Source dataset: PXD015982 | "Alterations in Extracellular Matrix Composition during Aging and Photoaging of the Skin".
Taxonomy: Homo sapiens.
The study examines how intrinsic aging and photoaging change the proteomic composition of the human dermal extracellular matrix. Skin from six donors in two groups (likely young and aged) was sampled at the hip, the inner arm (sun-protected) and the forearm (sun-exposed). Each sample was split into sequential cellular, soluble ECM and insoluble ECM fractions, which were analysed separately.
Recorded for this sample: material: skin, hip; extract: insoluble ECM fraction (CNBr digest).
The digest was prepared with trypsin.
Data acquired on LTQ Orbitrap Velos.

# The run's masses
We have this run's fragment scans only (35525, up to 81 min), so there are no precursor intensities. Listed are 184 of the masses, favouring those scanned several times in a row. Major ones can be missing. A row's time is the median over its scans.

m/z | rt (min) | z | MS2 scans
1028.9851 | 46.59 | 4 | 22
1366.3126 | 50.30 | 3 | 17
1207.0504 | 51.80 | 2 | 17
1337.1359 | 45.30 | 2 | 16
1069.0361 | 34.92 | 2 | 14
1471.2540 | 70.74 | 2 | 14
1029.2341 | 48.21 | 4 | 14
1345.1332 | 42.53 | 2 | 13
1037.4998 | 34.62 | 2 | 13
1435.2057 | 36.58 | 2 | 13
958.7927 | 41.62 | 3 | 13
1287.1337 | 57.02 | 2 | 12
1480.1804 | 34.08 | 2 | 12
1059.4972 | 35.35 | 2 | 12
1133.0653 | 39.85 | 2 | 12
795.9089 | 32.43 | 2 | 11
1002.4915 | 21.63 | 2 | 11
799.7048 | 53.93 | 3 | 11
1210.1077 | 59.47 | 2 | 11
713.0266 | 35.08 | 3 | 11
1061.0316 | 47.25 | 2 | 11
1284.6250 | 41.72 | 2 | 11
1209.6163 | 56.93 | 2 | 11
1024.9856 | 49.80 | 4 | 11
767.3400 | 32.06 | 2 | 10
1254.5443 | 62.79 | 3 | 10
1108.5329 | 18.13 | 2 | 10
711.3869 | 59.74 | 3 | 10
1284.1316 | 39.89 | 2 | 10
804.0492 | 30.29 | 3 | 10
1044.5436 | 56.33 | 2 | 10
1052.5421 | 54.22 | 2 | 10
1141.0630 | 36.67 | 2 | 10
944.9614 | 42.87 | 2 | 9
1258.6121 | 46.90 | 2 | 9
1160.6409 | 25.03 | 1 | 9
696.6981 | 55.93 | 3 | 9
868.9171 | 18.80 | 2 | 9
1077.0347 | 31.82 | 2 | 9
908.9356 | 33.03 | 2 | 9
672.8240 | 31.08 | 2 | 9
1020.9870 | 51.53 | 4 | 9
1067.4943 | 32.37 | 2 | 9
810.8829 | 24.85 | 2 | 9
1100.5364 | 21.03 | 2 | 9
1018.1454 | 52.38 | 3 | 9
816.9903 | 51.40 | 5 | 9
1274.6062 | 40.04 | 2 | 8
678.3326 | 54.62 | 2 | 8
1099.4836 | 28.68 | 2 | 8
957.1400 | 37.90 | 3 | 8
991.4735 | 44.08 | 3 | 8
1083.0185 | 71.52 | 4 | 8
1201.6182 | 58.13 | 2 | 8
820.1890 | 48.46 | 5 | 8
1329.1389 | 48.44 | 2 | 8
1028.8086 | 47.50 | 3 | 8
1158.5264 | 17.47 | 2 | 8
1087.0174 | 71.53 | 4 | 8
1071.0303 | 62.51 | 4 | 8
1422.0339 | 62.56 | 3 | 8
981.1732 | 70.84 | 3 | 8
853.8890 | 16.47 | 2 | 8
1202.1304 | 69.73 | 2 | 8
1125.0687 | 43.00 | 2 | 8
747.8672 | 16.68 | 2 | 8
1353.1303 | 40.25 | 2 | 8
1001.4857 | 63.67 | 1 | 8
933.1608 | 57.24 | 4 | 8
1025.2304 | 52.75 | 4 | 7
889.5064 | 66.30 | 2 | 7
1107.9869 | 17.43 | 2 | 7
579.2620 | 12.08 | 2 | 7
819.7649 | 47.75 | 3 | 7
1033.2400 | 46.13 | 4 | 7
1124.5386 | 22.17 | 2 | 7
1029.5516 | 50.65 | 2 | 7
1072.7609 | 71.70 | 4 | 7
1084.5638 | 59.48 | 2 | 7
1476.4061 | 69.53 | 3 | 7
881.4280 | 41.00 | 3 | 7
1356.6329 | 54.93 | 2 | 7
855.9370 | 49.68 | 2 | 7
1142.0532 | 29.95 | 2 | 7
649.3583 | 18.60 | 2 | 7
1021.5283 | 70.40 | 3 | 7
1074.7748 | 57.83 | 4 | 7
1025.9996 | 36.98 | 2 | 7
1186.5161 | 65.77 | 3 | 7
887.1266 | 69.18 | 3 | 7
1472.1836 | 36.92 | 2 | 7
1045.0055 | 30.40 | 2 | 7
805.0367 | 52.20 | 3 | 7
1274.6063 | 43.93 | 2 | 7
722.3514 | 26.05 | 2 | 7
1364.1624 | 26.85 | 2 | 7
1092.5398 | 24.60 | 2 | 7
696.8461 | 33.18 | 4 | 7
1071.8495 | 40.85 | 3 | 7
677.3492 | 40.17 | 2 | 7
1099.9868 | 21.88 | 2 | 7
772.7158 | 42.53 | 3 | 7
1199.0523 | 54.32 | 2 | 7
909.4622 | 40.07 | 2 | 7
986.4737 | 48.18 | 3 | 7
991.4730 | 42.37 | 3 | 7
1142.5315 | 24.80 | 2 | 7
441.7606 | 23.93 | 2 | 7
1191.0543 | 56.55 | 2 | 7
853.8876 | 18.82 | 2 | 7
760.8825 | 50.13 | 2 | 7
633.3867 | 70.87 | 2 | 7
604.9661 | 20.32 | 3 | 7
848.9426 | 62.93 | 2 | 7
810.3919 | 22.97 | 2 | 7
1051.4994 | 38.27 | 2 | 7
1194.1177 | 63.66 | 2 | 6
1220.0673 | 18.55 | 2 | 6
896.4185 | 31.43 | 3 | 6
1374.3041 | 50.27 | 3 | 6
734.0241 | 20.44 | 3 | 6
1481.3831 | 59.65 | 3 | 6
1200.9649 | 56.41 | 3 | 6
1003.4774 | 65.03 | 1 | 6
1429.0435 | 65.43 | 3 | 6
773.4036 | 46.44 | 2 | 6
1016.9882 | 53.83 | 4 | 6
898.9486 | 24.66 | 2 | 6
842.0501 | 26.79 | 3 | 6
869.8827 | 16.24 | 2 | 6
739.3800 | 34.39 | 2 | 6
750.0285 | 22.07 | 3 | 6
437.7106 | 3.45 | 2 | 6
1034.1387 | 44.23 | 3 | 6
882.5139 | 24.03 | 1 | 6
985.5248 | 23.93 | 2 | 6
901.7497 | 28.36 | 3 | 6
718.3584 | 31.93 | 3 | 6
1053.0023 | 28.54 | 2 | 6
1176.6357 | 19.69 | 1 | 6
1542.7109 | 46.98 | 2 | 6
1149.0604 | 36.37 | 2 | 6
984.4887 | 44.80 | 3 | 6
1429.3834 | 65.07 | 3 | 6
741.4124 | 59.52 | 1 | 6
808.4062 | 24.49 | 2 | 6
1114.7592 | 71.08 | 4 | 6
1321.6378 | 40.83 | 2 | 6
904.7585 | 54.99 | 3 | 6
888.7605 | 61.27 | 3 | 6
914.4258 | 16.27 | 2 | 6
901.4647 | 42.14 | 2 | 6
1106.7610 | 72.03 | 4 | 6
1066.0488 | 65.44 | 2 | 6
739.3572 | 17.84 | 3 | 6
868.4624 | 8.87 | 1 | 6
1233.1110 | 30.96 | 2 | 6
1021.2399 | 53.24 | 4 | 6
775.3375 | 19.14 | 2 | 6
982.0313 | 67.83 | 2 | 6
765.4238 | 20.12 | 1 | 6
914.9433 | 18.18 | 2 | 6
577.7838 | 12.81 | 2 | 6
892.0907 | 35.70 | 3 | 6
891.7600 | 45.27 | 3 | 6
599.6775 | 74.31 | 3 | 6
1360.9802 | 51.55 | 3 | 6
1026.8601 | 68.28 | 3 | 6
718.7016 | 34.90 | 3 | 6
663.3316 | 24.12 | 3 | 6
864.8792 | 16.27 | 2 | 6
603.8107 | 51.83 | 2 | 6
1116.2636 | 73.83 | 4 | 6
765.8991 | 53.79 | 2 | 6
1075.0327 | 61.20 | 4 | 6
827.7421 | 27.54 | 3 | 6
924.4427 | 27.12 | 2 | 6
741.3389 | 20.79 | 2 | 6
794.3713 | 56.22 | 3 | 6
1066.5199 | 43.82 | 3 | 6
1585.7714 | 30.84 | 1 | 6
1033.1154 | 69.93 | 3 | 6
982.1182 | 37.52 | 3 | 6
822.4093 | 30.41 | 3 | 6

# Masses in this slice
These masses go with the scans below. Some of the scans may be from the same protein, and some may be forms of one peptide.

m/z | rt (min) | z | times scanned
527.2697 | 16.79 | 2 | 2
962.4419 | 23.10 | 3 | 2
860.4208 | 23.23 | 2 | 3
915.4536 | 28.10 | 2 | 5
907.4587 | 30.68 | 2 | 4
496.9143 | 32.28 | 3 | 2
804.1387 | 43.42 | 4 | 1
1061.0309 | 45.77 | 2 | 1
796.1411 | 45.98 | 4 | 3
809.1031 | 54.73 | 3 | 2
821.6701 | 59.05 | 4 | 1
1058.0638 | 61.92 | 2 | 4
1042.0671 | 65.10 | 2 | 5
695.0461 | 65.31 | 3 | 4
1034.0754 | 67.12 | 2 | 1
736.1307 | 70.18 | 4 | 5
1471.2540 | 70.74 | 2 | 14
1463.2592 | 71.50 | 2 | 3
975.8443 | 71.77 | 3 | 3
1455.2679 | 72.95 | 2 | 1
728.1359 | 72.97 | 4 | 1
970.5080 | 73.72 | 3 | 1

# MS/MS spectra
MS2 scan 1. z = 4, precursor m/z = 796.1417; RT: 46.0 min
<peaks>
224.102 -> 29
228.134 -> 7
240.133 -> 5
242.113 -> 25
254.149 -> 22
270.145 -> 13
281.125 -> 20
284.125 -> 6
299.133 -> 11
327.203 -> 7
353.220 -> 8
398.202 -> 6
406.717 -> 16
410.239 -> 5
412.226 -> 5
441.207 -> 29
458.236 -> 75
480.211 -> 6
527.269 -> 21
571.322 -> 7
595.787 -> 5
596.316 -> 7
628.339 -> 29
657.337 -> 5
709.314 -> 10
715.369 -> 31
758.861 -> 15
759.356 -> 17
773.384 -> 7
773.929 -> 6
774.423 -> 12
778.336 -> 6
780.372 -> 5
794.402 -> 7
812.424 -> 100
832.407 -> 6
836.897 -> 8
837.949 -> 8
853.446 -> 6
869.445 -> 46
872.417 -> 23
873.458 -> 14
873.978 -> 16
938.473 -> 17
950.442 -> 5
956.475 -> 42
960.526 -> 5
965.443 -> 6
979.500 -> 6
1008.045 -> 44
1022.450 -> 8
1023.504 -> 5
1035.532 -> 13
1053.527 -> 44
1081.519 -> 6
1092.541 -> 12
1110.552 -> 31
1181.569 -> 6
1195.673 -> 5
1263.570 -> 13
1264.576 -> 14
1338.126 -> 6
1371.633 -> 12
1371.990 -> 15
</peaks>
Call: GPSGPP(+15.99)GPDGNKGEPGVVGAVGTAGPSGPSGLPGER
Certainty: uncertain, 60%
From: Collagen alpha-2(I) chain (COL1A2, P08123), if the peptide is right
Assignments: y4 = 458.24; y5 = 571.32; y6 = 628.34; y7 = 715.37; y8 = 812.42; y8++ = 406.72; y9 = 869.45; y10 = 956.48; y11 = 1053.53; y11++ = 527.27; y12 = 1110.55; b3 = 242.11; b4 = 299.13; b9 = 778.34; b14 = 1263.57; b16++ = 709.31; b17++ = 758.86; b19++ = 836.90; b20++ = 872.42; y4-NH3 = 441.21; y8-H2O = 794.40; y8-NH3++ = 398.20; y10-H2O = 938.47; y11-H2O = 1035.53; y12-H2O = 1092.54; b3-H2O = 224.10; b4-H2O = 281.13; internal-VGA = 228.13; internal-PGV = 254.15; internal-GEP = 284.13; internal-VVGA = 327.20; internal-PGVV = 353.22; internal-PGVVG = 410.24; internal-PP(+15.99)GPD = 480.21; b17++ 13C = 759.36; b14 13C = 1264.58

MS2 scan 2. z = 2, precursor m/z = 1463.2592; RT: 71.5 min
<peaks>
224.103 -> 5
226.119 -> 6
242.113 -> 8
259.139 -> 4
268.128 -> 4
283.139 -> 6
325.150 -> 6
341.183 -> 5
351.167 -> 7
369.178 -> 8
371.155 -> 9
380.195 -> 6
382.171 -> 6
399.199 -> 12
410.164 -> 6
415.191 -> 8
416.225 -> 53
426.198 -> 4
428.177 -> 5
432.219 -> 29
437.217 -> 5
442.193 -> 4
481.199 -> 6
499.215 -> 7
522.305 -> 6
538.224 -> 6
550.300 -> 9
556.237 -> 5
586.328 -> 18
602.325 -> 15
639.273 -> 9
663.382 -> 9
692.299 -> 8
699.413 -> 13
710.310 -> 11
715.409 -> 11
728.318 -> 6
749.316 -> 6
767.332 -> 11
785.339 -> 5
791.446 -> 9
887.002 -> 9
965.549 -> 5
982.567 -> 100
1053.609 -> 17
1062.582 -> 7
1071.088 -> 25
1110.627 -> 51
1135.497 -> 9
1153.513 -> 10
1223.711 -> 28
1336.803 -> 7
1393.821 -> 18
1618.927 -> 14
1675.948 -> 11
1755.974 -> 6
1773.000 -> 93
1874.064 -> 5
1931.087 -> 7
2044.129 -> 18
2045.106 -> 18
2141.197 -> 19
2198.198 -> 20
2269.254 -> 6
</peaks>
Call: GPSGEAGTAGPP(+15.99)GTPGPQGLLGAP(+15.99)GILGLPGSR
Certainty: favoured, 70%
From: Collagen alpha-2(I) chain (COL1A2, P08123), if the peptide is right
Assignments: y4 = 416.23; y6 = 586.33; y7 = 699.41; y10 = 982.57; y11 = 1053.61; y12 = 1110.63; y13 = 1223.71; y14 = 1336.80; y15 = 1393.82; y17 = 1618.93; y18 = 1675.95; y19 = 1773.00; y19++ = 887.00; y20 = 1874.06; y21 = 1931.09; y22 = 2044.13; y23 = 2141.20; y23++ = 1071.09; y24 = 2198.20; y25 = 2269.25; b3 = 242.11; b5 = 428.18; b6 = 499.22; b7 = 556.24; b9 = 728.32; b10 = 785.34; b14 = 1153.51; y4-NH3 = 399.20; y10-NH3 = 965.55; y19-NH3 = 1755.97; y23-NH3++ = 1062.58; b3-H2O = 224.10; b5-H2O = 410.16; b6-H2O = 481.20; b7-H2O = 538.22; b8-H2O = 639.27; b9-H2O = 710.31; b10-H2O = 767.33; b14-H2O = 1135.50; internal-PQ = 226.12; internal-GPP(+15.99) = 268.13; internal-GPQ = 283.14; internal-GPP(+15.99)G = 325.15; internal-PP(+15.99)GT = 369.18; internal-PSGE = 371.16; internal-PGPQ = 380.20; internal-P(+15.99)GTPG = 426.20; internal-PGPQG = 437.22; internal-PSGEA = 442.19; internal-PGPQGL = 550.30

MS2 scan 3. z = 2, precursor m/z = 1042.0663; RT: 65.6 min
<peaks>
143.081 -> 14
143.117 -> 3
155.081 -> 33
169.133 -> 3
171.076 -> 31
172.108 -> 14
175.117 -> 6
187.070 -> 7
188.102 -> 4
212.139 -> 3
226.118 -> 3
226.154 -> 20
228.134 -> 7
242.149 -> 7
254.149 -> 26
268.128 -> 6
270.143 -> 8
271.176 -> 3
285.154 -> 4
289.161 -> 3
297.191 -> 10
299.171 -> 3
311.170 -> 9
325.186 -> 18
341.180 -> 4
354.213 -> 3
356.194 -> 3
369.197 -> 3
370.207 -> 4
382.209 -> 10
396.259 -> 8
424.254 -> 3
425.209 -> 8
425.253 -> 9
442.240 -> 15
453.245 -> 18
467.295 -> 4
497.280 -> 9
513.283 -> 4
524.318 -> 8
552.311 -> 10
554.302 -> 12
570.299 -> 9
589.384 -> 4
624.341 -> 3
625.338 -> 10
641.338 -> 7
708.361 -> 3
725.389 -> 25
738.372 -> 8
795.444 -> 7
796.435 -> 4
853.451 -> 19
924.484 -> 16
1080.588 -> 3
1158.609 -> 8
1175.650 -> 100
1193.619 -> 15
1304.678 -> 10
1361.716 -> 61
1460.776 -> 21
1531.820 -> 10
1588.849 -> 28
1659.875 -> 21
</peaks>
Call: GLPGVAGAVGEP(+15.99)GPLGIAGPPGAR
Certainty: favoured, 65%
From: Collagen alpha-2(I) chain (COL1A2, P08123), if the peptide is right
Assignments: y1 = 175.12; y5 = 497.28; y6 = 554.30; y7 = 625.34; y9 = 795.44; y13 = 1175.65; y14 = 1304.68; y15 = 1361.72; y16 = 1460.78; y17 = 1531.82; y18 = 1588.85; y19 = 1659.88; b4 = 325.19; b5 = 424.25; b7 = 552.31; y13-NH3 = 1158.61; a2 = 143.12; a4 = 297.19; a5 = 396.26; a7 = 524.32; internal-P(+15.99)G-CO = 143.08; internal-PG = 155.08; internal-P(+15.99)G = 171.08; internal-GE = 187.07; internal-AGP = 226.12; internal-GVA = 228.13; internal-GIA = 242.15; internal-PGV = 254.15; internal-P(+15.99)GP = 268.13; internal-GVAG = 285.15; internal-VAGA = 299.17; internal-PGVAG = 382.21; internal-PGVAGA = 453.25

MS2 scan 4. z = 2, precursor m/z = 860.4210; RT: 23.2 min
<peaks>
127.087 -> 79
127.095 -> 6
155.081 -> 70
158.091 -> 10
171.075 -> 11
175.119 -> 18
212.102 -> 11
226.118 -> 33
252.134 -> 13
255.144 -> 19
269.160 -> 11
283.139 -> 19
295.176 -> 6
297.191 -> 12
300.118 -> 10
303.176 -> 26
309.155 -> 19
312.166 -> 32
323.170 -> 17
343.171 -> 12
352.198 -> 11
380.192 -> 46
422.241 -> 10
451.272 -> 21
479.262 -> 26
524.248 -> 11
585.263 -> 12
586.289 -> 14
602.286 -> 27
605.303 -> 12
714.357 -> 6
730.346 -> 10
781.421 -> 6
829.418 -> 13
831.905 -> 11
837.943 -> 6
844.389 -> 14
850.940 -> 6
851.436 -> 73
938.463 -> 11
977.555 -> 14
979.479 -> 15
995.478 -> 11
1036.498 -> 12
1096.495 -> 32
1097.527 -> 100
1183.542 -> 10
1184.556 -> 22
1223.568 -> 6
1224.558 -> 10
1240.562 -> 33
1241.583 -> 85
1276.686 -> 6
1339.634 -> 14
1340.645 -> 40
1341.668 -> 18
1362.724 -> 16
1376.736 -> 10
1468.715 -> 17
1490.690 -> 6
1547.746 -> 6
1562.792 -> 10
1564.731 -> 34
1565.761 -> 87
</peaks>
Call: GPPGAVGSPGVNGAP(+15.99)GEAGR
Certainty: favoured, 70%
From: Collagen alpha-2(I) chain (COL1A2, P08123), if the peptide is right
Assignments: y1 = 175.12; y3 = 303.18; y6 = 602.29; y8 = 730.35; y9 = 844.39; y12 = 1097.53; y13 = 1184.56; y14 = 1241.58; y15 = 1340.65; y17 = 1468.72; y18 = 1565.76; y19++ = 831.91; b2 = 155.08; b3 = 252.13; b4 = 309.16; b5 = 380.19; b6 = 479.26; y1-NH3 = 158.09; y6-NH3 = 585.26; y14-H2O = 1223.57; y14-NH3 = 1224.56; y18-H2O = 1547.75; b8-H2O = 605.30; a2 = 127.09; a5 = 352.20; internal-P(+15.99)G = 171.08; internal-PGA = 226.12; internal-P(+15.99)GE = 300.12; internal-PPGA = 323.17; internal-PPGAV = 422.24

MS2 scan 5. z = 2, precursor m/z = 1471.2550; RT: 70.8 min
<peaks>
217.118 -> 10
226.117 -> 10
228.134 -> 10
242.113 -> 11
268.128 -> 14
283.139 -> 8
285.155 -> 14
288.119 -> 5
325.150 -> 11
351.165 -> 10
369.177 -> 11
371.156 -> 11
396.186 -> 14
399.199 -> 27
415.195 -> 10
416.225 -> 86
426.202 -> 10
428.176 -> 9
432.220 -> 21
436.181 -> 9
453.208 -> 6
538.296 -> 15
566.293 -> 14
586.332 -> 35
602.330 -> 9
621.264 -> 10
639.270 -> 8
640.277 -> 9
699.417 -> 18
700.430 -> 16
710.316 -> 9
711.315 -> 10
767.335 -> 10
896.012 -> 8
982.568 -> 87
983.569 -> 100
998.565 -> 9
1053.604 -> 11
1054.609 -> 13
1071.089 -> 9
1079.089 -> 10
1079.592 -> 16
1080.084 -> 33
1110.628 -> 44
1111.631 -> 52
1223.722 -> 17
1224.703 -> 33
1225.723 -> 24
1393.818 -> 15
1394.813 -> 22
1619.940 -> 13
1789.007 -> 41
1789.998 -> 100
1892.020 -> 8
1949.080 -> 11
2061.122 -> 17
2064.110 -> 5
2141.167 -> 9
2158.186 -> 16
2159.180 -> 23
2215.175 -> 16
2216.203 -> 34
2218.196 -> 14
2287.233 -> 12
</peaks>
Call: GPSGEAGTAGPP(+15.99)GTP(+15.99)GPQGLLGAP(+15.99)GILGLPGSR
Certainty: outside chance, 35%
From: Collagen alpha-2(I) chain (COL1A2, P08123), if the peptide is right
Assignments: y4 = 416.23; y6 = 586.33; y7 = 699.42; y10 = 982.57; y11 = 1053.60; y12 = 1110.63; y13 = 1223.72; y15 = 1393.82; y19 = 1789.01; y23++ = 1079.09; b3 = 242.11; b5 = 428.18; y4-NH3 = 399.20; b8-H2O = 639.27; b9-H2O = 710.32; b10-H2O = 767.34; internal-AGP = 226.12; internal-GPP(+15.99) = 268.13; internal-GPQ = 283.14; internal-GPP(+15.99)G = 325.15; internal-PP(+15.99)GT = 369.18; internal-PSGE = 371.16; internal-P(+15.99)GPQ = 396.19; internal-P(+15.99)GPQG = 453.21; internal-P(+15.99)GPQGL = 566.29; y10 13C = 983.57; y11 13C = 1054.61; y23++ 13C = 1079.59; y12 13C = 1111.63; y15 13C = 1394.81

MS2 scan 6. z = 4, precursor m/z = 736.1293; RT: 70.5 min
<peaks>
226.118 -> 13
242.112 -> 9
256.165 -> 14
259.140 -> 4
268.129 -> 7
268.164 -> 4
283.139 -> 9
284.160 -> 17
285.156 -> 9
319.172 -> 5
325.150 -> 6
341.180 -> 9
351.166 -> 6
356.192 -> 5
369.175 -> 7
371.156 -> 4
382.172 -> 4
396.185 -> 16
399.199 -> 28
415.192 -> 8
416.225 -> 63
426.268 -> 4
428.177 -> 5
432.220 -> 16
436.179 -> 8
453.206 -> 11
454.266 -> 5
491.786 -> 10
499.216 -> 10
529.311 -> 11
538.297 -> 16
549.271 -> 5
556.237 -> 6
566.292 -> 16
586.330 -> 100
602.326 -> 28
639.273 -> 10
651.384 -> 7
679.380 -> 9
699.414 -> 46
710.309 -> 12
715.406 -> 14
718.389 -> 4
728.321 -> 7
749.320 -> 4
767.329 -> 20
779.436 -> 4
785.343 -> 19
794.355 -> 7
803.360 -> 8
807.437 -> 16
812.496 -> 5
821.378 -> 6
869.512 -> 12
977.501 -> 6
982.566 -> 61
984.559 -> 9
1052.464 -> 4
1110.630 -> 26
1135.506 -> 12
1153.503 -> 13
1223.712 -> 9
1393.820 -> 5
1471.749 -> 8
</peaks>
Call: GPSGEAGTAGPP(+15.99)GTP(+15.99)GPQGLLGAP(+15.99)GILGLPGSR
Certainty: favoured, 65%
From: Collagen alpha-2(I) chain (COL1A2, P08123), if the peptide is right
Assignments: y3 = 319.17; y4 = 416.23; y5 = 529.31; y6 = 586.33; y7 = 699.41; y8 = 812.50; y9 = 869.51; y10 = 982.57; y10++ = 491.79; y12 = 1110.63; y13 = 1223.71; y15 = 1393.82; b3 = 242.11; b5 = 428.18; b6 = 499.22; b7 = 556.24; b9 = 728.32; b10 = 785.34; b13 = 1052.46; b14 = 1153.50; y4-NH3 = 399.20; y6-NH3++ = 285.16; b8-H2O = 639.27; b9-H2O = 710.31; b10-H2O = 767.33; b14-H2O = 1135.51; internal-PQ = 226.12; internal-GPP(+15.99) = 268.13; internal-GLP = 268.16; internal-GPQ = 283.14; internal-P(+15.99)GI = 284.16; internal-GPP(+15.99)G = 325.15; internal-PP(+15.99)GT = 369.18; internal-PSGE = 371.16; internal-P(+15.99)GPQ = 396.19; internal-P(+15.99)GPQG = 453.21; internal-P(+15.99)GILG = 454.27; internal-P(+15.99)GPQGL = 566.29

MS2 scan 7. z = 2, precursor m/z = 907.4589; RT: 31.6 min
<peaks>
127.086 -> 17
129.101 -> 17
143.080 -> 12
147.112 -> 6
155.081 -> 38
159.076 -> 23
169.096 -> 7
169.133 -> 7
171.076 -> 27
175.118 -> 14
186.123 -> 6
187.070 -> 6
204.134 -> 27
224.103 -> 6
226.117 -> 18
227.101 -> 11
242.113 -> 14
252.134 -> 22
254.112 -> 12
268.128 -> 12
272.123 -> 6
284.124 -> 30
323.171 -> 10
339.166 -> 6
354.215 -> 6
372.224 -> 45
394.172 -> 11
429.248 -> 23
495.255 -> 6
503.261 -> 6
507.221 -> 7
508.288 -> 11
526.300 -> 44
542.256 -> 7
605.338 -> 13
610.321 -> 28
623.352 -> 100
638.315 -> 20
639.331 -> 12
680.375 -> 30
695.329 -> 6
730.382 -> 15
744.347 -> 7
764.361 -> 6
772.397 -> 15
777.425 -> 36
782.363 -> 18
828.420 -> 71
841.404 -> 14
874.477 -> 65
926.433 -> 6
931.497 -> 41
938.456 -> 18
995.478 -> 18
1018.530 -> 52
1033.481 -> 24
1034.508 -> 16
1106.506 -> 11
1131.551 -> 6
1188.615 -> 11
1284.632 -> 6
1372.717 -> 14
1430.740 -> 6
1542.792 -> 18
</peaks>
Call: TGP(+15.99)P(+15.99)GPSGISGPPGPPGPAGK
Certainty: favoured, 75%
From: Collagen alpha-2(I) chain (COL1A2, P08123), if the peptide is right
Assignments: y1 = 147.11; y2 = 204.13; y4 = 372.22; y5 = 429.25; y6 = 526.30; y7 = 623.35; y8 = 680.38; y9 = 777.43; y10 = 874.48; y11 = 931.50; y12 = 1018.53; y16 = 1372.72; y18 = 1542.79; y19++ = 828.42; b2 = 159.08; b3 = 272.12; y1-H2O = 129.10; y2-H2O = 186.12; y4-H2O = 354.22; b3-H2O = 254.11; internal-GP-CO = 127.09; internal-GP(+15.99)-CO = 143.08; internal-GP = 155.08; internal-PA = 169.10; internal-GP(+15.99) = 171.08; internal-GPS-H2O = 224.10; internal-GPA = 226.12; internal-P(+15.99)P(+15.99) = 227.10; internal-GPS = 242.11; internal-GPP = 252.13; internal-P(+15.99)GP = 268.13; internal-GP(+15.99)P(+15.99) = 284.12; internal-PGPA = 323.17; internal-SGPP = 339.17; internal-PPGPPG = 503.26

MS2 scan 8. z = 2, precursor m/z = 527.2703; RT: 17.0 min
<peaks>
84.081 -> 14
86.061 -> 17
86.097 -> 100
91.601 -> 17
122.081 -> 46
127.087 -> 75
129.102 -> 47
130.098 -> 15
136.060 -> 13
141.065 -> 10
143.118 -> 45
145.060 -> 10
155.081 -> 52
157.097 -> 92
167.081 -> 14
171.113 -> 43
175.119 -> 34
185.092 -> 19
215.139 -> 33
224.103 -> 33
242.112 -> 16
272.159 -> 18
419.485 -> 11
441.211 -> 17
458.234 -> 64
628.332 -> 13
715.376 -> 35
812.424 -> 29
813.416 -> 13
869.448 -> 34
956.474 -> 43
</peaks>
Call: PSGPSGLPGER
Certainty: secure, 99%
From: Collagen alpha-2(I) chain (COL1A2, P08123)
Assignments: y1 = 175.12; y4 = 458.23; y6 = 628.33; y7 = 715.38; y8 = 812.42; y9 = 869.45; y10 = 956.47; b2 = 185.09; b3 = 242.11; y4-NH3 = 441.21; b2-H2O = 167.08; b3-H2O = 224.10; a2 = 157.10; internal-GP-CO = 127.09; internal-GL-CO = 143.12; internal-SG = 145.06; internal-GP = 155.08; internal-GL = 171.11; Imm-L/I = 86.10

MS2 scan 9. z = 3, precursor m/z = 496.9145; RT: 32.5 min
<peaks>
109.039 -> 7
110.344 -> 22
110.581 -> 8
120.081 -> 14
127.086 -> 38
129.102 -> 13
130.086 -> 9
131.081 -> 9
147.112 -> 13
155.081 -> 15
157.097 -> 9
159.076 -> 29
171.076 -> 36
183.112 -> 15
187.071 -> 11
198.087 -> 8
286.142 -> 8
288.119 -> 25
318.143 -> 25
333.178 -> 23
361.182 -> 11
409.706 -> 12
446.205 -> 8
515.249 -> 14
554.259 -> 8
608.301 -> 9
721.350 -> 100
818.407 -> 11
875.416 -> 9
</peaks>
Call: TGEVGAVGPP(+15.99)GFAGEK
Certainty: probable, 90%
From: Collagen alpha-2(I) chain (COL1A2, P08123)
Assignments: y1 = 147.11; y3 = 333.18; y6 = 608.30; y7 = 721.35; y7++ = 361.18; y8 = 818.41; y8++ = 409.71; y9 = 875.42; b2 = 159.08; b3 = 288.12; b6 = 515.25; y1-H2O = 129.10; y1-NH3 = 130.09; a2 = 131.08; internal-GP-CO = 127.09; internal-GP = 155.08; internal-VG = 157.10; internal-P(+15.99)G = 171.08; internal-GE = 187.07; internal-GEV = 286.14; internal-P(+15.99)GF = 318.14; internal-P(+15.99)GFAG = 446.21; Imm-F = 120.08

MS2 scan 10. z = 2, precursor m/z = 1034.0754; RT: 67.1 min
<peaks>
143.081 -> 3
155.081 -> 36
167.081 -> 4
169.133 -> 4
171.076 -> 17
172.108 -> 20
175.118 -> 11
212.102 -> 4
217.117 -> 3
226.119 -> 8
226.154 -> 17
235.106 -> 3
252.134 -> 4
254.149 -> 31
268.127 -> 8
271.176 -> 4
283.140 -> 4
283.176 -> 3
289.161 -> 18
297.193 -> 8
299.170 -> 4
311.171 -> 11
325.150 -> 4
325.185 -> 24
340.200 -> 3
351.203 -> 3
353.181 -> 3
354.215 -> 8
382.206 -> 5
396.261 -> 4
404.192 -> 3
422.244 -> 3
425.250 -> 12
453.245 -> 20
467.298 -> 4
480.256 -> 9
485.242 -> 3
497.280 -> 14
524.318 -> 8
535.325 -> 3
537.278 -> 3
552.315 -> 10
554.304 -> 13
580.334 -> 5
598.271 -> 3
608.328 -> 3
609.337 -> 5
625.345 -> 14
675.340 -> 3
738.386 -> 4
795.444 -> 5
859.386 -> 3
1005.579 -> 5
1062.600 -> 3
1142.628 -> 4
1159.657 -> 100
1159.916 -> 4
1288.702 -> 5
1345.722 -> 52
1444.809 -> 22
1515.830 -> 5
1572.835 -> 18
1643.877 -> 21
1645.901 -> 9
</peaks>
Call: GLPGVAGAVGEPGPLGIAGPPGAR
Certainty: probable, 90%
From: Collagen alpha-2(I) chain (COL1A2, P08123)
Assignments: y1 = 175.12; y5 = 497.28; y6 = 554.30; y7 = 625.35; y9 = 795.44; y11 = 1005.58; y12 = 1062.60; y13 = 1159.66; y13++ = 580.33; y14 = 1288.70; y15 = 1345.72; y16 = 1444.81; y17 = 1515.83; y18 = 1572.84; y19 = 1643.88; b4 = 325.19; b7 = 552.32; y5-NH3 = 480.26; y6-NH3 = 537.28; y13-NH3 = 1142.63; a4 = 297.19; a7 = 524.32; internal-PG = 155.08; internal-AGP = 226.12; internal-PGP = 252.13; internal-PGV = 254.15; internal-VAGA = 299.17; internal-PGVAG = 382.21; internal-PGVAGA = 453.25; internal-PGPLGI = 535.33

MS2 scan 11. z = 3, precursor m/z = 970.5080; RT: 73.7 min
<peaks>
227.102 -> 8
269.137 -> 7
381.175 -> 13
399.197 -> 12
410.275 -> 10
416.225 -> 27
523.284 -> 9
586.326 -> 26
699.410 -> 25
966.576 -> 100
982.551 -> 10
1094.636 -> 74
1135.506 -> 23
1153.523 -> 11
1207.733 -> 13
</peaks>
Call: GPSGEAGTAGPP(+15.99)GTPGPQGLLGAPGILGLPGSR
Certainty: outside chance, 30%
From: Collagen alpha-2(I) chain (COL1A2, P08123), if the peptide is right
Assignments: y4 = 416.23; y6 = 586.33; y7 = 699.41; y10 = 966.58; y12 = 1094.64; y13 = 1207.73; b14 = 1153.52; y4-NH3 = 399.20; b14-H2O = 1135.51

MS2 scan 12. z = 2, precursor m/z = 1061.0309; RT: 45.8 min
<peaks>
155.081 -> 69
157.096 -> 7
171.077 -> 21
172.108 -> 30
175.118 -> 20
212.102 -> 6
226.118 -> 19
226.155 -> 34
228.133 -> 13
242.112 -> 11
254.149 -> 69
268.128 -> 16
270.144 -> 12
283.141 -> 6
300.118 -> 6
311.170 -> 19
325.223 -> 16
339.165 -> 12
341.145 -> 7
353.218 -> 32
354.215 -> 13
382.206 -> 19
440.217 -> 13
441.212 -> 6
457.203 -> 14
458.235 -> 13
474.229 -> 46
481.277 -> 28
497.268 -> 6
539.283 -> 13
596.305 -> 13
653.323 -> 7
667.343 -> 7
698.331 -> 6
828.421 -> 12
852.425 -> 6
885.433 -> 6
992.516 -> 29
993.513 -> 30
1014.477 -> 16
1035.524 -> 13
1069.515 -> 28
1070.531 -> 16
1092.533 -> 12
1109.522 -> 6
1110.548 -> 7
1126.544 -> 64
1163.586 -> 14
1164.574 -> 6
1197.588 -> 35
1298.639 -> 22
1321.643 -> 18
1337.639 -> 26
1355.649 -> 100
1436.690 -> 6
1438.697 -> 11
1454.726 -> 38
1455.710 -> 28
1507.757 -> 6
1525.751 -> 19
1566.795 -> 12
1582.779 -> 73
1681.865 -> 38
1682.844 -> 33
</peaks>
Call: GEPGVVGAVGTAGPSGPSGLP(+15.99)GER
Certainty: favoured, 70%
From: Collagen alpha-2(I) chain (COL1A2, P08123), if the peptide is right
Assignments: y1 = 175.12; y4 = 474.23; y8 = 828.42; y9 = 885.43; y11 = 1069.52; y12 = 1126.54; y13 = 1197.59; y14 = 1298.64; y15 = 1355.65; y16 = 1454.73; y17 = 1525.75; y18 = 1582.78; y19 = 1681.87; b4 = 341.15; b5 = 440.22; b6 = 539.28; b7 = 596.31; b8 = 667.34; y4-NH3 = 457.20; y12-NH3 = 1109.52; y15-H2O = 1337.64; y16-H2O = 1436.69; y17-H2O = 1507.76; internal-PG = 155.08; internal-GV = 157.10; internal-P(+15.99)G = 171.08; internal-AGP = 226.12; internal-VGA = 228.13; internal-GPS = 242.11; internal-PGV = 254.15; internal-P(+15.99)GE = 300.12; internal-PSGP = 339.17; internal-PGVV = 353.22; internal-PGVVGA = 481.28

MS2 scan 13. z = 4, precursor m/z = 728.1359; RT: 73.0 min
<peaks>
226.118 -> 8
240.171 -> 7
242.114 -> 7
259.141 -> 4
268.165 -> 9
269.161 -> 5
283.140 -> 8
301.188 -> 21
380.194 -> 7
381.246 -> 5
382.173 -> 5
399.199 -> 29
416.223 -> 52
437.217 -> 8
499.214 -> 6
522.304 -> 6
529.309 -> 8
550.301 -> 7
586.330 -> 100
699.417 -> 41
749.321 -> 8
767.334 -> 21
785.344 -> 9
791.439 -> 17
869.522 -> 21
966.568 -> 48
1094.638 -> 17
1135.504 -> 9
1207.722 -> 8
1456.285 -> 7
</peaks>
Call: GPSGEAGTAGPP(+15.99)GTPGPQGLLGAPGILGLPGSR
Certainty: outside chance, 30%
Other candidates: GPSGEAGTAGPPGTP(+15.99)GPQGLLGAPGILGLPGSR - outside chance, 5%
From: Collagen alpha-2(I) chain (COL1A2, P08123), if the peptide is right
Assignments for the leading candidate: y4 = 416.22; y5 = 529.31; y6 = 586.33; y7 = 699.42; y9 = 869.52; y10 = 966.57; y12 = 1094.64; y13 = 1207.72; b3 = 242.11; b6 = 499.21; b10 = 785.34; y4-NH3 = 399.20; b10-H2O = 767.33; b14-H2O = 1135.50; internal-PQ = 226.12; internal-PGI = 268.17; internal-GPQ = 283.14; internal-PGPQ = 380.19; internal-PGPQG = 437.22; internal-PGPQGL = 550.30

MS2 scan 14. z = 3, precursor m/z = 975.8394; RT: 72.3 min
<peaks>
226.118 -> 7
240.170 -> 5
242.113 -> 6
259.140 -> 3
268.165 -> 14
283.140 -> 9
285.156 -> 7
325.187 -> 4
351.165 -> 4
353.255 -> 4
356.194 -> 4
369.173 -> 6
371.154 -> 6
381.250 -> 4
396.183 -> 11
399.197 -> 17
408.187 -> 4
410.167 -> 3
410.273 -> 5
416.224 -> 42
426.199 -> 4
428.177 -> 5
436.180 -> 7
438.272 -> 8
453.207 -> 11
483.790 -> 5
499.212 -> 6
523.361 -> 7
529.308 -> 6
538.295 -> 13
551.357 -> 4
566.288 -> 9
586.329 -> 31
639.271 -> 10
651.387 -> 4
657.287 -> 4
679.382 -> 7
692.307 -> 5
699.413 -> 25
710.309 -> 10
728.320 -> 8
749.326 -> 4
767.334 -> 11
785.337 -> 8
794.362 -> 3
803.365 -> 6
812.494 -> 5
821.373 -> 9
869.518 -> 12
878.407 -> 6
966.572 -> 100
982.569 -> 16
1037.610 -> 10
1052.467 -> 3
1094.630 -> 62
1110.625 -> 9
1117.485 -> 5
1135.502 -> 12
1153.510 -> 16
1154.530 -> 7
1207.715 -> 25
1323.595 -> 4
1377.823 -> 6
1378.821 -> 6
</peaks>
Call: GPSGEAGTAGPP(+15.99)GTP(+15.99)GPQGLLGAPGILGLPGSR
Certainty: favoured, 65%
From: Collagen alpha-2(I) chain (COL1A2, P08123), if the peptide is right
Assignments: y4 = 416.22; y5 = 529.31; y6 = 586.33; y7 = 699.41; y8 = 812.49; y9 = 869.52; y10 = 966.57; y10++ = 483.79; y11 = 1037.61; y12 = 1094.63; y13 = 1207.72; y15 = 1377.82; b3 = 242.11; b5 = 428.18; b6 = 499.21; b8 = 657.29; b9 = 728.32; b10 = 785.34; b13 = 1052.47; b14 = 1153.51; y4-NH3 = 399.20; y6-NH3++ = 285.16; b5-H2O = 410.17; b8-H2O = 639.27; b9-H2O = 710.31; b10-H2O = 767.33; b14-H2O = 1135.50; internal-PQ = 226.12; internal-PGI = 268.17; internal-GPQ = 283.14; internal-GLPG = 325.19; internal-PP(+15.99)GT = 369.17; internal-PSGE = 371.15; internal-PGIL = 381.25; internal-PGILG = 438.27; internal-P(+15.99)GPQG = 453.21; internal-PGILGL = 551.36; internal-P(+15.99)GPQGL = 566.29; y15 13C = 1378.82

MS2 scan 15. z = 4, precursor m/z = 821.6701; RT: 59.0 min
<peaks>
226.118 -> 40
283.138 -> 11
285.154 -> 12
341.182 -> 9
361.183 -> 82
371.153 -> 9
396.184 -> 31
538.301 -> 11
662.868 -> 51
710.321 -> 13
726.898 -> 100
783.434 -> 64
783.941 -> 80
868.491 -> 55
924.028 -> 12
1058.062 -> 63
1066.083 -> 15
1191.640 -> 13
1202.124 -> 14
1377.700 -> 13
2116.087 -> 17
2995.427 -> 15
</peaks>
Call: GPSGEAGTAGPP(+15.99)GTP(+15.99)GPQGLLGAP(+15.99)GILGLPGSRGER
Certainty: outside chance, 20%
Other candidates: GPSGEAGTAGPP(+15.99)GTP(+15.99)GPQGLLGAPGILGLP(+15.99)GSRGER - outside chance, 15%
From: Collagen alpha-2(I) chain (COL1A2, P08123), if the peptide is right
Assignments for the leading candidate: y3 = 361.18; y13++ = 662.87; y15++ = 726.90; y16++ = 783.43; y18++ = 868.49; y22++ = 1066.08; internal-PQ = 226.12; internal-GPQ = 283.14; internal-PSGE = 371.15; internal-P(+15.99)GPQ = 396.18; y16++ 13C = 783.94

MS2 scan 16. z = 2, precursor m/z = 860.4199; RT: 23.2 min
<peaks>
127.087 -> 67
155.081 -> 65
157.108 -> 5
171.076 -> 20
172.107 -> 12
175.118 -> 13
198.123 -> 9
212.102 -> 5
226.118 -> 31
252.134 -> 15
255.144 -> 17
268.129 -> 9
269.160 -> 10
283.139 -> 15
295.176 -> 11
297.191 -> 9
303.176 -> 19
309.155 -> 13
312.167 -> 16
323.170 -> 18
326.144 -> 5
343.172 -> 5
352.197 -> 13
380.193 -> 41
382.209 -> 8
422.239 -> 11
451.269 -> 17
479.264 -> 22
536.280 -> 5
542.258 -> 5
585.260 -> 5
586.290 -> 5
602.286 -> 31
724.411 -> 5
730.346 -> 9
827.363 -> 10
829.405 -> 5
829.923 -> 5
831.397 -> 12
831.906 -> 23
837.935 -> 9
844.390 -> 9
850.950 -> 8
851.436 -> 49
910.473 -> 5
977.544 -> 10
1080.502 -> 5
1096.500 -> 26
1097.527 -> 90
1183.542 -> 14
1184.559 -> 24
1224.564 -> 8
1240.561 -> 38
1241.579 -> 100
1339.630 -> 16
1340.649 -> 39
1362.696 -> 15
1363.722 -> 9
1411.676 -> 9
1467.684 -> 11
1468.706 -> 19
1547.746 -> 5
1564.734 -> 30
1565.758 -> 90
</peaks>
Call: GPPGAVGSPGVNGAP(+15.99)GEAGR
Certainty: favoured, 70%
From: Collagen alpha-2(I) chain (COL1A2, P08123), if the peptide is right
Assignments: y1 = 175.12; y3 = 303.18; y6 = 602.29; y8 = 730.35; y9 = 844.39; y12 = 1097.53; y13 = 1184.56; y14 = 1241.58; y15 = 1340.65; y16 = 1411.68; y17 = 1468.71; y18 = 1565.76; y19++ = 831.91; b2 = 155.08; b3 = 252.13; b4 = 309.16; b5 = 380.19; b6 = 479.26; b7 = 536.28; y1-H2O = 157.11; y6-NH3 = 585.26; y9-NH3 = 827.36; y12-NH3 = 1080.50; y14-NH3 = 1224.56; y18-H2O = 1547.75; a2 = 127.09; a5 = 352.20; internal-P(+15.99)G = 171.08; internal-PGA = 226.12; internal-PPGA = 323.17; internal-PGAVG = 382.21; internal-PPGAV = 422.24

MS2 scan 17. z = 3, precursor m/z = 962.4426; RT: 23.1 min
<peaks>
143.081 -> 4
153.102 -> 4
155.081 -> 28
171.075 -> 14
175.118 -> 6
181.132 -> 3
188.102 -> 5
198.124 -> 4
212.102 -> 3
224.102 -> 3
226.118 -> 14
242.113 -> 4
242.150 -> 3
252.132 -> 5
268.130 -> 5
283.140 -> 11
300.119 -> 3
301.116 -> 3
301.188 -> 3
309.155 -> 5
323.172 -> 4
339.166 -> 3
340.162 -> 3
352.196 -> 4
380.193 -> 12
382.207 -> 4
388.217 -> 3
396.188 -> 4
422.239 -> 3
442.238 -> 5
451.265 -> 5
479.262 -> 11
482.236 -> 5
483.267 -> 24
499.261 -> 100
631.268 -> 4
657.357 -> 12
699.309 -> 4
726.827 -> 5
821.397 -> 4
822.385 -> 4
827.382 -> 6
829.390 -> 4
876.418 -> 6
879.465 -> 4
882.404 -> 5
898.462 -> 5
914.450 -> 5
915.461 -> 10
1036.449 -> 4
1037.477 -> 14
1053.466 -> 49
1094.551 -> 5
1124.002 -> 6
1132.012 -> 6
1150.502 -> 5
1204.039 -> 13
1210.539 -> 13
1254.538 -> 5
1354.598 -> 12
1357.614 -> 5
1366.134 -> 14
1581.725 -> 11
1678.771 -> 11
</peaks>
Call: GPPGAVGSP(+15.99)GVNGAP(+15.99)GEAGRDGNPGNDGPP(+15.99)GR
Certainty: outside chance, 35%
From: Collagen alpha-2(I) chain (COL1A2, P08123), if the peptide is right
Assignments: y1 = 175.12; y4 = 442.24; y5 = 499.26; y9 = 882.40; y11 = 1053.47; y15++ = 726.83; y16 = 1581.73; y24++ = 1132.01; y26++ = 1204.04; y30++ = 1366.13; b2 = 155.08; b3 = 252.13; b4 = 309.16; b5 = 380.19; b6 = 479.26; y5-NH3 = 482.24; y11-NH3 = 1036.45; y12-H2O = 1150.50; y30-NH3++ = 1357.61; a5 = 352.20; a6 = 451.27; internal-P(+15.99)G-CO = 143.08; internal-P(+15.99)G = 171.08; internal-NP = 212.10; internal-PGA = 226.12; internal-GAP(+15.99) = 242.11; internal-GPP(+15.99) = 268.13; internal-P(+15.99)GE = 300.12; internal-PPGA = 323.17; internal-PGAVG = 382.21; internal-PPGAV = 422.24

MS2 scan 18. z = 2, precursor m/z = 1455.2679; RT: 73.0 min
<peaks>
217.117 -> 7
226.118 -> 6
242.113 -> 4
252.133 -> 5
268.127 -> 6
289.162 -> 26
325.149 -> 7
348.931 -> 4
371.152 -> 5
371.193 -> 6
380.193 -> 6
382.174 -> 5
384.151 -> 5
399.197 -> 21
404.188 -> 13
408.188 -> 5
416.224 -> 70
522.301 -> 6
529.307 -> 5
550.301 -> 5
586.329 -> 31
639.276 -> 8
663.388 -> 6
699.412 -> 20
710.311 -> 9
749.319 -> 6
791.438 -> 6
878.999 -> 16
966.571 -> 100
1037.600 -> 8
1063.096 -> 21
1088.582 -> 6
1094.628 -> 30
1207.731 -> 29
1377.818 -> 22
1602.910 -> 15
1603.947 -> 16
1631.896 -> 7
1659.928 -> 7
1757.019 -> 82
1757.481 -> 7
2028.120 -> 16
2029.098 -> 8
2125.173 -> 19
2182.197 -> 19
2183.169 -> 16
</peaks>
Call: GPSGEAGTAGPP(+15.99)GTPGPQGLLGAPGILGLPGSR
Certainty: outside chance, 35%
From: Collagen alpha-2(I) chain (COL1A2, P08123), if the peptide is right
Assignments: y4 = 416.22; y5 = 529.31; y6 = 586.33; y7 = 699.41; y10 = 966.57; y11 = 1037.60; y12 = 1094.63; y15 = 1377.82; y17 = 1602.91; y18 = 1659.93; y19 = 1757.02; y19++ = 879.00; y22 = 2028.12; y23 = 2125.17; y23++ = 1063.10; y24 = 2182.20; b3 = 242.11; y4-NH3 = 399.20; b8-H2O = 639.28; b9-H2O = 710.31; internal-PQ = 226.12; internal-PGP = 252.13; internal-GPP(+15.99) = 268.13; internal-GPP(+15.99)G = 325.15; internal-PGPQ = 380.19; internal-PGPQGL = 550.30

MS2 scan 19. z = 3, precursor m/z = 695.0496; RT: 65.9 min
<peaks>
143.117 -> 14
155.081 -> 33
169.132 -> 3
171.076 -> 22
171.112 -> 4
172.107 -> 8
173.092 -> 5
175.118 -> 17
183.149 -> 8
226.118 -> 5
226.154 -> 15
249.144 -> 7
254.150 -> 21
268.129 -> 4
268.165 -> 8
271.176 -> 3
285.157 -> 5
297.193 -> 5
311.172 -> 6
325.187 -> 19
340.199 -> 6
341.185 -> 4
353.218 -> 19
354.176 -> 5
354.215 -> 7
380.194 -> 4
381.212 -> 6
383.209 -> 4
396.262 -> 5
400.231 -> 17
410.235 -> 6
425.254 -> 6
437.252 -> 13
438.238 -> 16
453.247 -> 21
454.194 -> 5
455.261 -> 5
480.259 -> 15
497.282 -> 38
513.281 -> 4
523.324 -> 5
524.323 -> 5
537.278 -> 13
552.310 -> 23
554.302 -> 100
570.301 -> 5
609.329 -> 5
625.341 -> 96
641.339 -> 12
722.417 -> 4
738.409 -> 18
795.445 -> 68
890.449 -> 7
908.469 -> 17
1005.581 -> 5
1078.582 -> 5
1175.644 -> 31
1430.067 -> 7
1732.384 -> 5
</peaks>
Relative to scan 10, this peptide measures about 15.99 Da heavier. The peaks in common include that scan's b4, b7, y1, y5, y6, y7, y9 and y11. Shifted by that mass: that scan's y13 to 1175.64.
Call: GLPGVAGAVGEP(+15.99)GPLGIAGPPGAR
Certainty: favoured, 75%
From: Collagen alpha-2(I) chain (COL1A2, P08123), if the peptide is right
Assignments: y1 = 175.12; y4 = 400.23; y5 = 497.28; y5++ = 249.14; y6 = 554.30; y7 = 625.34; y9 = 795.45; y11 = 1005.58; y13 = 1175.64; b2 = 171.11; b3 = 268.17; b4 = 325.19; b7 = 552.31; b9 = 722.42; y5-NH3 = 480.26; y6-NH3 = 537.28; a2 = 143.12; a4 = 297.19; internal-PG = 155.08; internal-P(+15.99)G = 171.08; internal-AGP = 226.12; internal-PGV = 254.15; internal-P(+15.99)GP = 268.13; internal-GVAG = 285.16; internal-P(+15.99)GPL = 381.21; internal-PGVAGA = 453.25

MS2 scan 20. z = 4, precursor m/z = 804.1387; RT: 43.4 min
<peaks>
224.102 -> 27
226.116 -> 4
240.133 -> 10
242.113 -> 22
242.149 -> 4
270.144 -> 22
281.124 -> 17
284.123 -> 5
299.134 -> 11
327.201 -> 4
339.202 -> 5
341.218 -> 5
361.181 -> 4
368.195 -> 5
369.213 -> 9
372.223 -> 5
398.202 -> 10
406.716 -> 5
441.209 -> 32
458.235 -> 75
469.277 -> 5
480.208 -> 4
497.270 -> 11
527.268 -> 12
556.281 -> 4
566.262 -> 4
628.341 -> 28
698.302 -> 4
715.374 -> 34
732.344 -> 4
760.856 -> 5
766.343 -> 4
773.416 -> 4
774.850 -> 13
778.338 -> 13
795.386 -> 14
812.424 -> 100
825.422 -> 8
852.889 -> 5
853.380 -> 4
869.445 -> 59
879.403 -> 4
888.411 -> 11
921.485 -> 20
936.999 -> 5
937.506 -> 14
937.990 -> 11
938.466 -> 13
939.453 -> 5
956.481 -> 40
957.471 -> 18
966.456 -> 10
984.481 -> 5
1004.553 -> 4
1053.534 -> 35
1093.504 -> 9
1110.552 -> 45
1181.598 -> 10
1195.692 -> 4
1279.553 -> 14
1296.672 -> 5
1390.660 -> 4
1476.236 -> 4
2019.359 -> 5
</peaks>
Compared with scan 8, the neutral mass is about 2160.00 Da heavier. The peaks in common include that scan's y4, y6, y7, y8, y9 and y10.
Call: GPSGPP(+15.99)GP(+15.99)DGNKGEP(+15.99)GVVGAVGTAGPSGPSGLPGER
Certainty: uncertain, 55%
Other candidates: GPSGP(+15.99)P(+15.99)GPDGNKGEP(+15.99)GVVGAVGTAGPSGPSGLPGER - outside chance, 15%
From: Collagen alpha-2(I) chain (COL1A2, P08123), if the peptide is right
Assignments for the leading candidate: y3 = 361.18; y4 = 458.24; y6 = 628.34; y7 = 715.37; y8 = 812.42; y8++ = 406.72; y9 = 869.45; y10 = 956.48; y11 = 1053.53; y11++ = 527.27; y12 = 1110.55; y13 = 1181.60; b3 = 242.11; b4 = 299.13; b14 = 1279.55; b17++ = 774.85; b19++ = 852.89; b20++ = 888.41; b22++ = 966.46; y4-NH3 = 441.21; y8-NH3++ = 398.20; y10-H2O = 938.47; y10-NH3 = 939.45; b3-H2O = 224.10; b4-H2O = 281.12; b20-H2O++ = 879.40; internal-AGP = 226.12; internal-P(+15.99)GV = 270.14; internal-P(+15.99)GP(+15.99) = 284.12; internal-VVGA = 327.20; internal-P(+15.99)GVV = 369.21; internal-P(+15.99)GVVGA = 497.27

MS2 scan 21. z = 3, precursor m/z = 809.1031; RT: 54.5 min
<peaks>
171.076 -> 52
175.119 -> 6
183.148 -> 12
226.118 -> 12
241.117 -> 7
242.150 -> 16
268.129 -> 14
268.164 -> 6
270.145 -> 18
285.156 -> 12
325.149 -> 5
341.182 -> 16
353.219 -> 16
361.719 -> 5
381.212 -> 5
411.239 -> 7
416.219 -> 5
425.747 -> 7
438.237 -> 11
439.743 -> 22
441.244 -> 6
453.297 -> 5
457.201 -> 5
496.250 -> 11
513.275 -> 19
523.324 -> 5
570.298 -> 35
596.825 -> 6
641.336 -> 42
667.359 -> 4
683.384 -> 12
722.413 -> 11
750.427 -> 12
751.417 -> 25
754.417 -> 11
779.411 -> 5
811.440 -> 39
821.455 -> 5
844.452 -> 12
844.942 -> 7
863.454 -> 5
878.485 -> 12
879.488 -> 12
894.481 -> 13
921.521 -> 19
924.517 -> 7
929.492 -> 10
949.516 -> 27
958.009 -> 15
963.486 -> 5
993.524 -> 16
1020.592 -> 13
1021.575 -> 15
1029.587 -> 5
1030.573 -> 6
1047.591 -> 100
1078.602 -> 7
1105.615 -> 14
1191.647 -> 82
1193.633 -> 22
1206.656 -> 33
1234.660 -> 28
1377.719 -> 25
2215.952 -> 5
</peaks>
Call: GERGLPGVAGAVGEPGPLGIAGPP(+15.99)GAR
Certainty: outside chance, 35%
From: Collagen alpha-2(I) chain (COL1A2, P08123), if the peptide is right
Assignments: y1 = 175.12; y4 = 416.22; y6 = 570.30; y7 = 641.34; y8 = 754.42; y9 = 811.44; y10 = 924.52; y11 = 1021.58; y12 = 1078.60; b5 = 513.28; b7 = 667.36; b10 = 894.48; b5-NH3 = 496.25; internal-AGP = 226.12; internal-GIA = 242.15; internal-GPP(+15.99) = 268.13; internal-GLP = 268.16; internal-GVAG = 285.16; internal-GPP(+15.99)G = 325.15

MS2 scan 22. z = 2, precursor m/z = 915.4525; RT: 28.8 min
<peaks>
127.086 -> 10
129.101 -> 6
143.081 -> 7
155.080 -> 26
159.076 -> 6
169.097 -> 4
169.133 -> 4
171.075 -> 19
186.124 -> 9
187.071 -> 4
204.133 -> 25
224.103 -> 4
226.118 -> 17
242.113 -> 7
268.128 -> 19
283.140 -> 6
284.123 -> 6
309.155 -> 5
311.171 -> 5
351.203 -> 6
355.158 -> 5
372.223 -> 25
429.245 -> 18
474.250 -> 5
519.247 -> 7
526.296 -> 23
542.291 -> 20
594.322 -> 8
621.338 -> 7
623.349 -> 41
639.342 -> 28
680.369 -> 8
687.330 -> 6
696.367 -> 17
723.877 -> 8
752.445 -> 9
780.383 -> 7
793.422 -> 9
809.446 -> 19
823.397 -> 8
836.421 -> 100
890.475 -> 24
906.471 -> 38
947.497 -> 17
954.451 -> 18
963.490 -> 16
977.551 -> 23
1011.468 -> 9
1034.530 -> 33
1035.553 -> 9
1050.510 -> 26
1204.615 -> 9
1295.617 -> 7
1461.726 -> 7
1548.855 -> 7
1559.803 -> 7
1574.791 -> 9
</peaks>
Call: TGPP(+15.99)GP(+15.99)SGISGPPGPP(+15.99)GPAGK
Certainty: outside chance, 25%
Other candidates: TGPP(+15.99)GP(+15.99)SGISGPP(+15.99)GPPGPAGK - outside chance, 20%; TGPP(+15.99)GPSGISGP(+15.99)PGPP(+15.99)GPAGK - outside chance, 10%; TGPP(+15.99)GPSGISGP(+15.99)P(+15.99)GPPGPAGK - outside chance, 5%
From: Collagen alpha-2(I) chain (COL1A2, P08123), if the peptide is right
Assignments for the leading candidate: y2 = 204.13; y4 = 372.22; y5 = 429.25; y6 = 542.29; y7 = 639.34; y8 = 696.37; y9 = 793.42; y10 = 890.48; y11 = 947.50; y11++ = 474.25; y12 = 1034.53; y14 = 1204.62; y17 = 1461.73; y18 = 1574.79; y19++ = 836.42; b2 = 159.08; y1-H2O = 129.10; y2-H2O = 186.12; internal-GP-CO = 127.09; internal-P(+15.99)G-CO = 143.08; internal-GP = 155.08; internal-PA = 169.10; internal-P(+15.99)G = 171.08; internal-SGP-H2O = 224.10; internal-GPA = 226.12; internal-SGP = 242.11; internal-GPP(+15.99) = 268.13; internal-GPAG = 283.14; internal-P(+15.99)GP(+15.99) = 284.12; internal-GPPG = 309.16

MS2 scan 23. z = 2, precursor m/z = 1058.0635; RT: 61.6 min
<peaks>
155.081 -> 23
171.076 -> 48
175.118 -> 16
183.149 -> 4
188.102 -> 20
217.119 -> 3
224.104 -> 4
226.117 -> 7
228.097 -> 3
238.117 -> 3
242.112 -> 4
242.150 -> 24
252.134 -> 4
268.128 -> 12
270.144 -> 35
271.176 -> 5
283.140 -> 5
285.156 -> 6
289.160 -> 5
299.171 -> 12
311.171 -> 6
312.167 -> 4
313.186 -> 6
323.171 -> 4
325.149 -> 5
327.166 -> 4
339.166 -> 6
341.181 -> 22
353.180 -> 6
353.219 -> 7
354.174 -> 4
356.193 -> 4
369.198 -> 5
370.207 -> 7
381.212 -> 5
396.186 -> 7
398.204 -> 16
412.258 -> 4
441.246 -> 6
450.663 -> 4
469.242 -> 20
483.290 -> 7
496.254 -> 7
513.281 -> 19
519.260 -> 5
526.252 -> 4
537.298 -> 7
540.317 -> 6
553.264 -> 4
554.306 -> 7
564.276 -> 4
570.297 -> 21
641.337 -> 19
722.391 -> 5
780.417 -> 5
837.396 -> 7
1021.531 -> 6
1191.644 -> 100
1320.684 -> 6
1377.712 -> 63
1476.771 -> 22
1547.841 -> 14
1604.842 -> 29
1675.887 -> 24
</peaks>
Call: GLP(+15.99)GVAGAVGEP(+15.99)GPLGIAGPP(+15.99)GAR
Certainty: uncertain, 60%
Other candidates: GLP(+15.99)GVAGAVGEPGP(+15.99)LGIAGPP(+15.99)GAR - outside chance, 5%
From: Collagen alpha-2(I) chain (COL1A2, P08123), if the peptide is right
Assignments for the leading candidate: y1 = 175.12; y5 = 513.28; y6 = 570.30; y7 = 641.34; y13 = 1191.64; y14 = 1320.68; y15 = 1377.71; y16 = 1476.77; y17 = 1547.84; y18 = 1604.84; y19 = 1675.89; b4 = 341.18; y5-NH3 = 496.25; y6-NH3 = 553.26; b4-H2O = 323.17; a4 = 313.19; internal-GP = 155.08; internal-P(+15.99)G = 171.08; internal-AGP = 226.12; internal-P(+15.99)GA = 242.11; internal-GIA = 242.15; internal-P(+15.99)GP = 268.13; internal-P(+15.99)GV = 270.14; internal-GVAG = 285.16; internal-VAGA = 299.17; internal-GPP(+15.99)G = 325.15; internal-AGPP(+15.99) = 339.17; internal-P(+15.99)GPL = 381.21; internal-P(+15.99)GVAG = 398.20; internal-P(+15.99)GVAGA = 469.24

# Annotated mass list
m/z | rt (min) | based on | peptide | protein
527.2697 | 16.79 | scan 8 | PSGPSGLPGER | COL1A2
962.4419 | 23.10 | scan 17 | GPPGAVGSP(+15.99)GVNGAP(+15.99)GEAGRDGNPGNDGPP(+15.99)GR (only a guess) | COL1A2, if the peptide is right
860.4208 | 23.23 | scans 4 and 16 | GPPGAVGSPGVNGAP(+15.99)GEAGR (uncertain) | COL1A2, if the peptide is right
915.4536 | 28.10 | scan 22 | TGPP(+15.99)GP(+15.99)SGISGPPGPP(+15.99)GPAGK (only a guess) | COL1A2, if the peptide is right
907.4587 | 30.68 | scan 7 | TGP(+15.99)P(+15.99)GPSGISGPPGPPGPAGK (uncertain) | COL1A2, if the peptide is right
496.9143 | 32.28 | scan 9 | TGEVGAVGPP(+15.99)GFAGEK | COL1A2
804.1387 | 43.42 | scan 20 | GPSGPP(+15.99)GP(+15.99)DGNKGEP(+15.99)GVVGAVGTAGPSGPSGLPGER (uncertain) | COL1A2, if the peptide is right
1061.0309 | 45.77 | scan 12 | GEPGVVGAVGTAGPSGPSGLP(+15.99)GER (uncertain) | COL1A2, if the peptide is right
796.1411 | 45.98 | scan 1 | GPSGPP(+15.99)GPDGNKGEPGVVGAVGTAGPSGPSGLPGER (uncertain) | COL1A2, if the peptide is right
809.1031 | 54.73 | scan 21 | GERGLPGVAGAVGEPGPLGIAGPP(+15.99)GAR (only a guess) | COL1A2, if the peptide is right
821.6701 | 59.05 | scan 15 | GPSGEAGTAGPP(+15.99)GTP(+15.99)GPQGLLGAP(+15.99)GILGLPGSRGER (only a guess) | COL1A2, if the peptide is right
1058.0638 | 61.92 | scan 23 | GLP(+15.99)GVAGAVGEP(+15.99)GPLGIAGPP(+15.99)GAR (uncertain) | COL1A2, if the peptide is right
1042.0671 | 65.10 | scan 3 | GLPGVAGAVGEP(+15.99)GPLGIAGPPGAR (uncertain) | COL1A2, if the peptide is right
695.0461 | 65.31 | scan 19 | GLPGVAGAVGEP(+15.99)GPLGIAGPPGAR (uncertain) | COL1A2, if the peptide is right
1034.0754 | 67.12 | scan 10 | GLPGVAGAVGEPGPLGIAGPPGAR | COL1A2
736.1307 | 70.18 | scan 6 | GPSGEAGTAGPP(+15.99)GTP(+15.99)GPQGLLGAP(+15.99)GILGLPGSR (uncertain) | COL1A2, if the peptide is right
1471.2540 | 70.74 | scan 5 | GPSGEAGTAGPP(+15.99)GTP(+15.99)GPQGLLGAP(+15.99)GILGLPGSR (only a guess) | COL1A2, if the peptide is right
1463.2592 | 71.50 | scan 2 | GPSGEAGTAGPP(+15.99)GTPGPQGLLGAP(+15.99)GILGLPGSR (uncertain) | COL1A2, if the peptide is right
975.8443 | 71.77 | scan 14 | GPSGEAGTAGPP(+15.99)GTP(+15.99)GPQGLLGAPGILGLPGSR (uncertain) | COL1A2, if the peptide is right
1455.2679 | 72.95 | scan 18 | GPSGEAGTAGPP(+15.99)GTPGPQGLLGAPGILGLPGSR (only a guess) | COL1A2, if the peptide is right
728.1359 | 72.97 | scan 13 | GPSGEAGTAGPP(+15.99)GTPGPQGLLGAPGILGLPGSR (only a guess) | COL1A2, if the peptide is right
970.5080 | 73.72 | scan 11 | GPSGEAGTAGPP(+15.99)GTPGPQGLLGAPGILGLPGSR (only a guess) | COL1A2, if the peptide is right

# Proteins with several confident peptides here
- Scans 8, 9 and 10: 3 peptides of Collagen alpha-2(I) chain (COL1A2, P08123). These scans cover residues 635-645, 831-846 and 883-906 of its 1366 residues. Scans 1, 2, 3, 4, 5, 6, 7, 11, 12, 13, 14, 15, 16, 17, 18, 19, 20, 21, 22 and 23 may belong here too.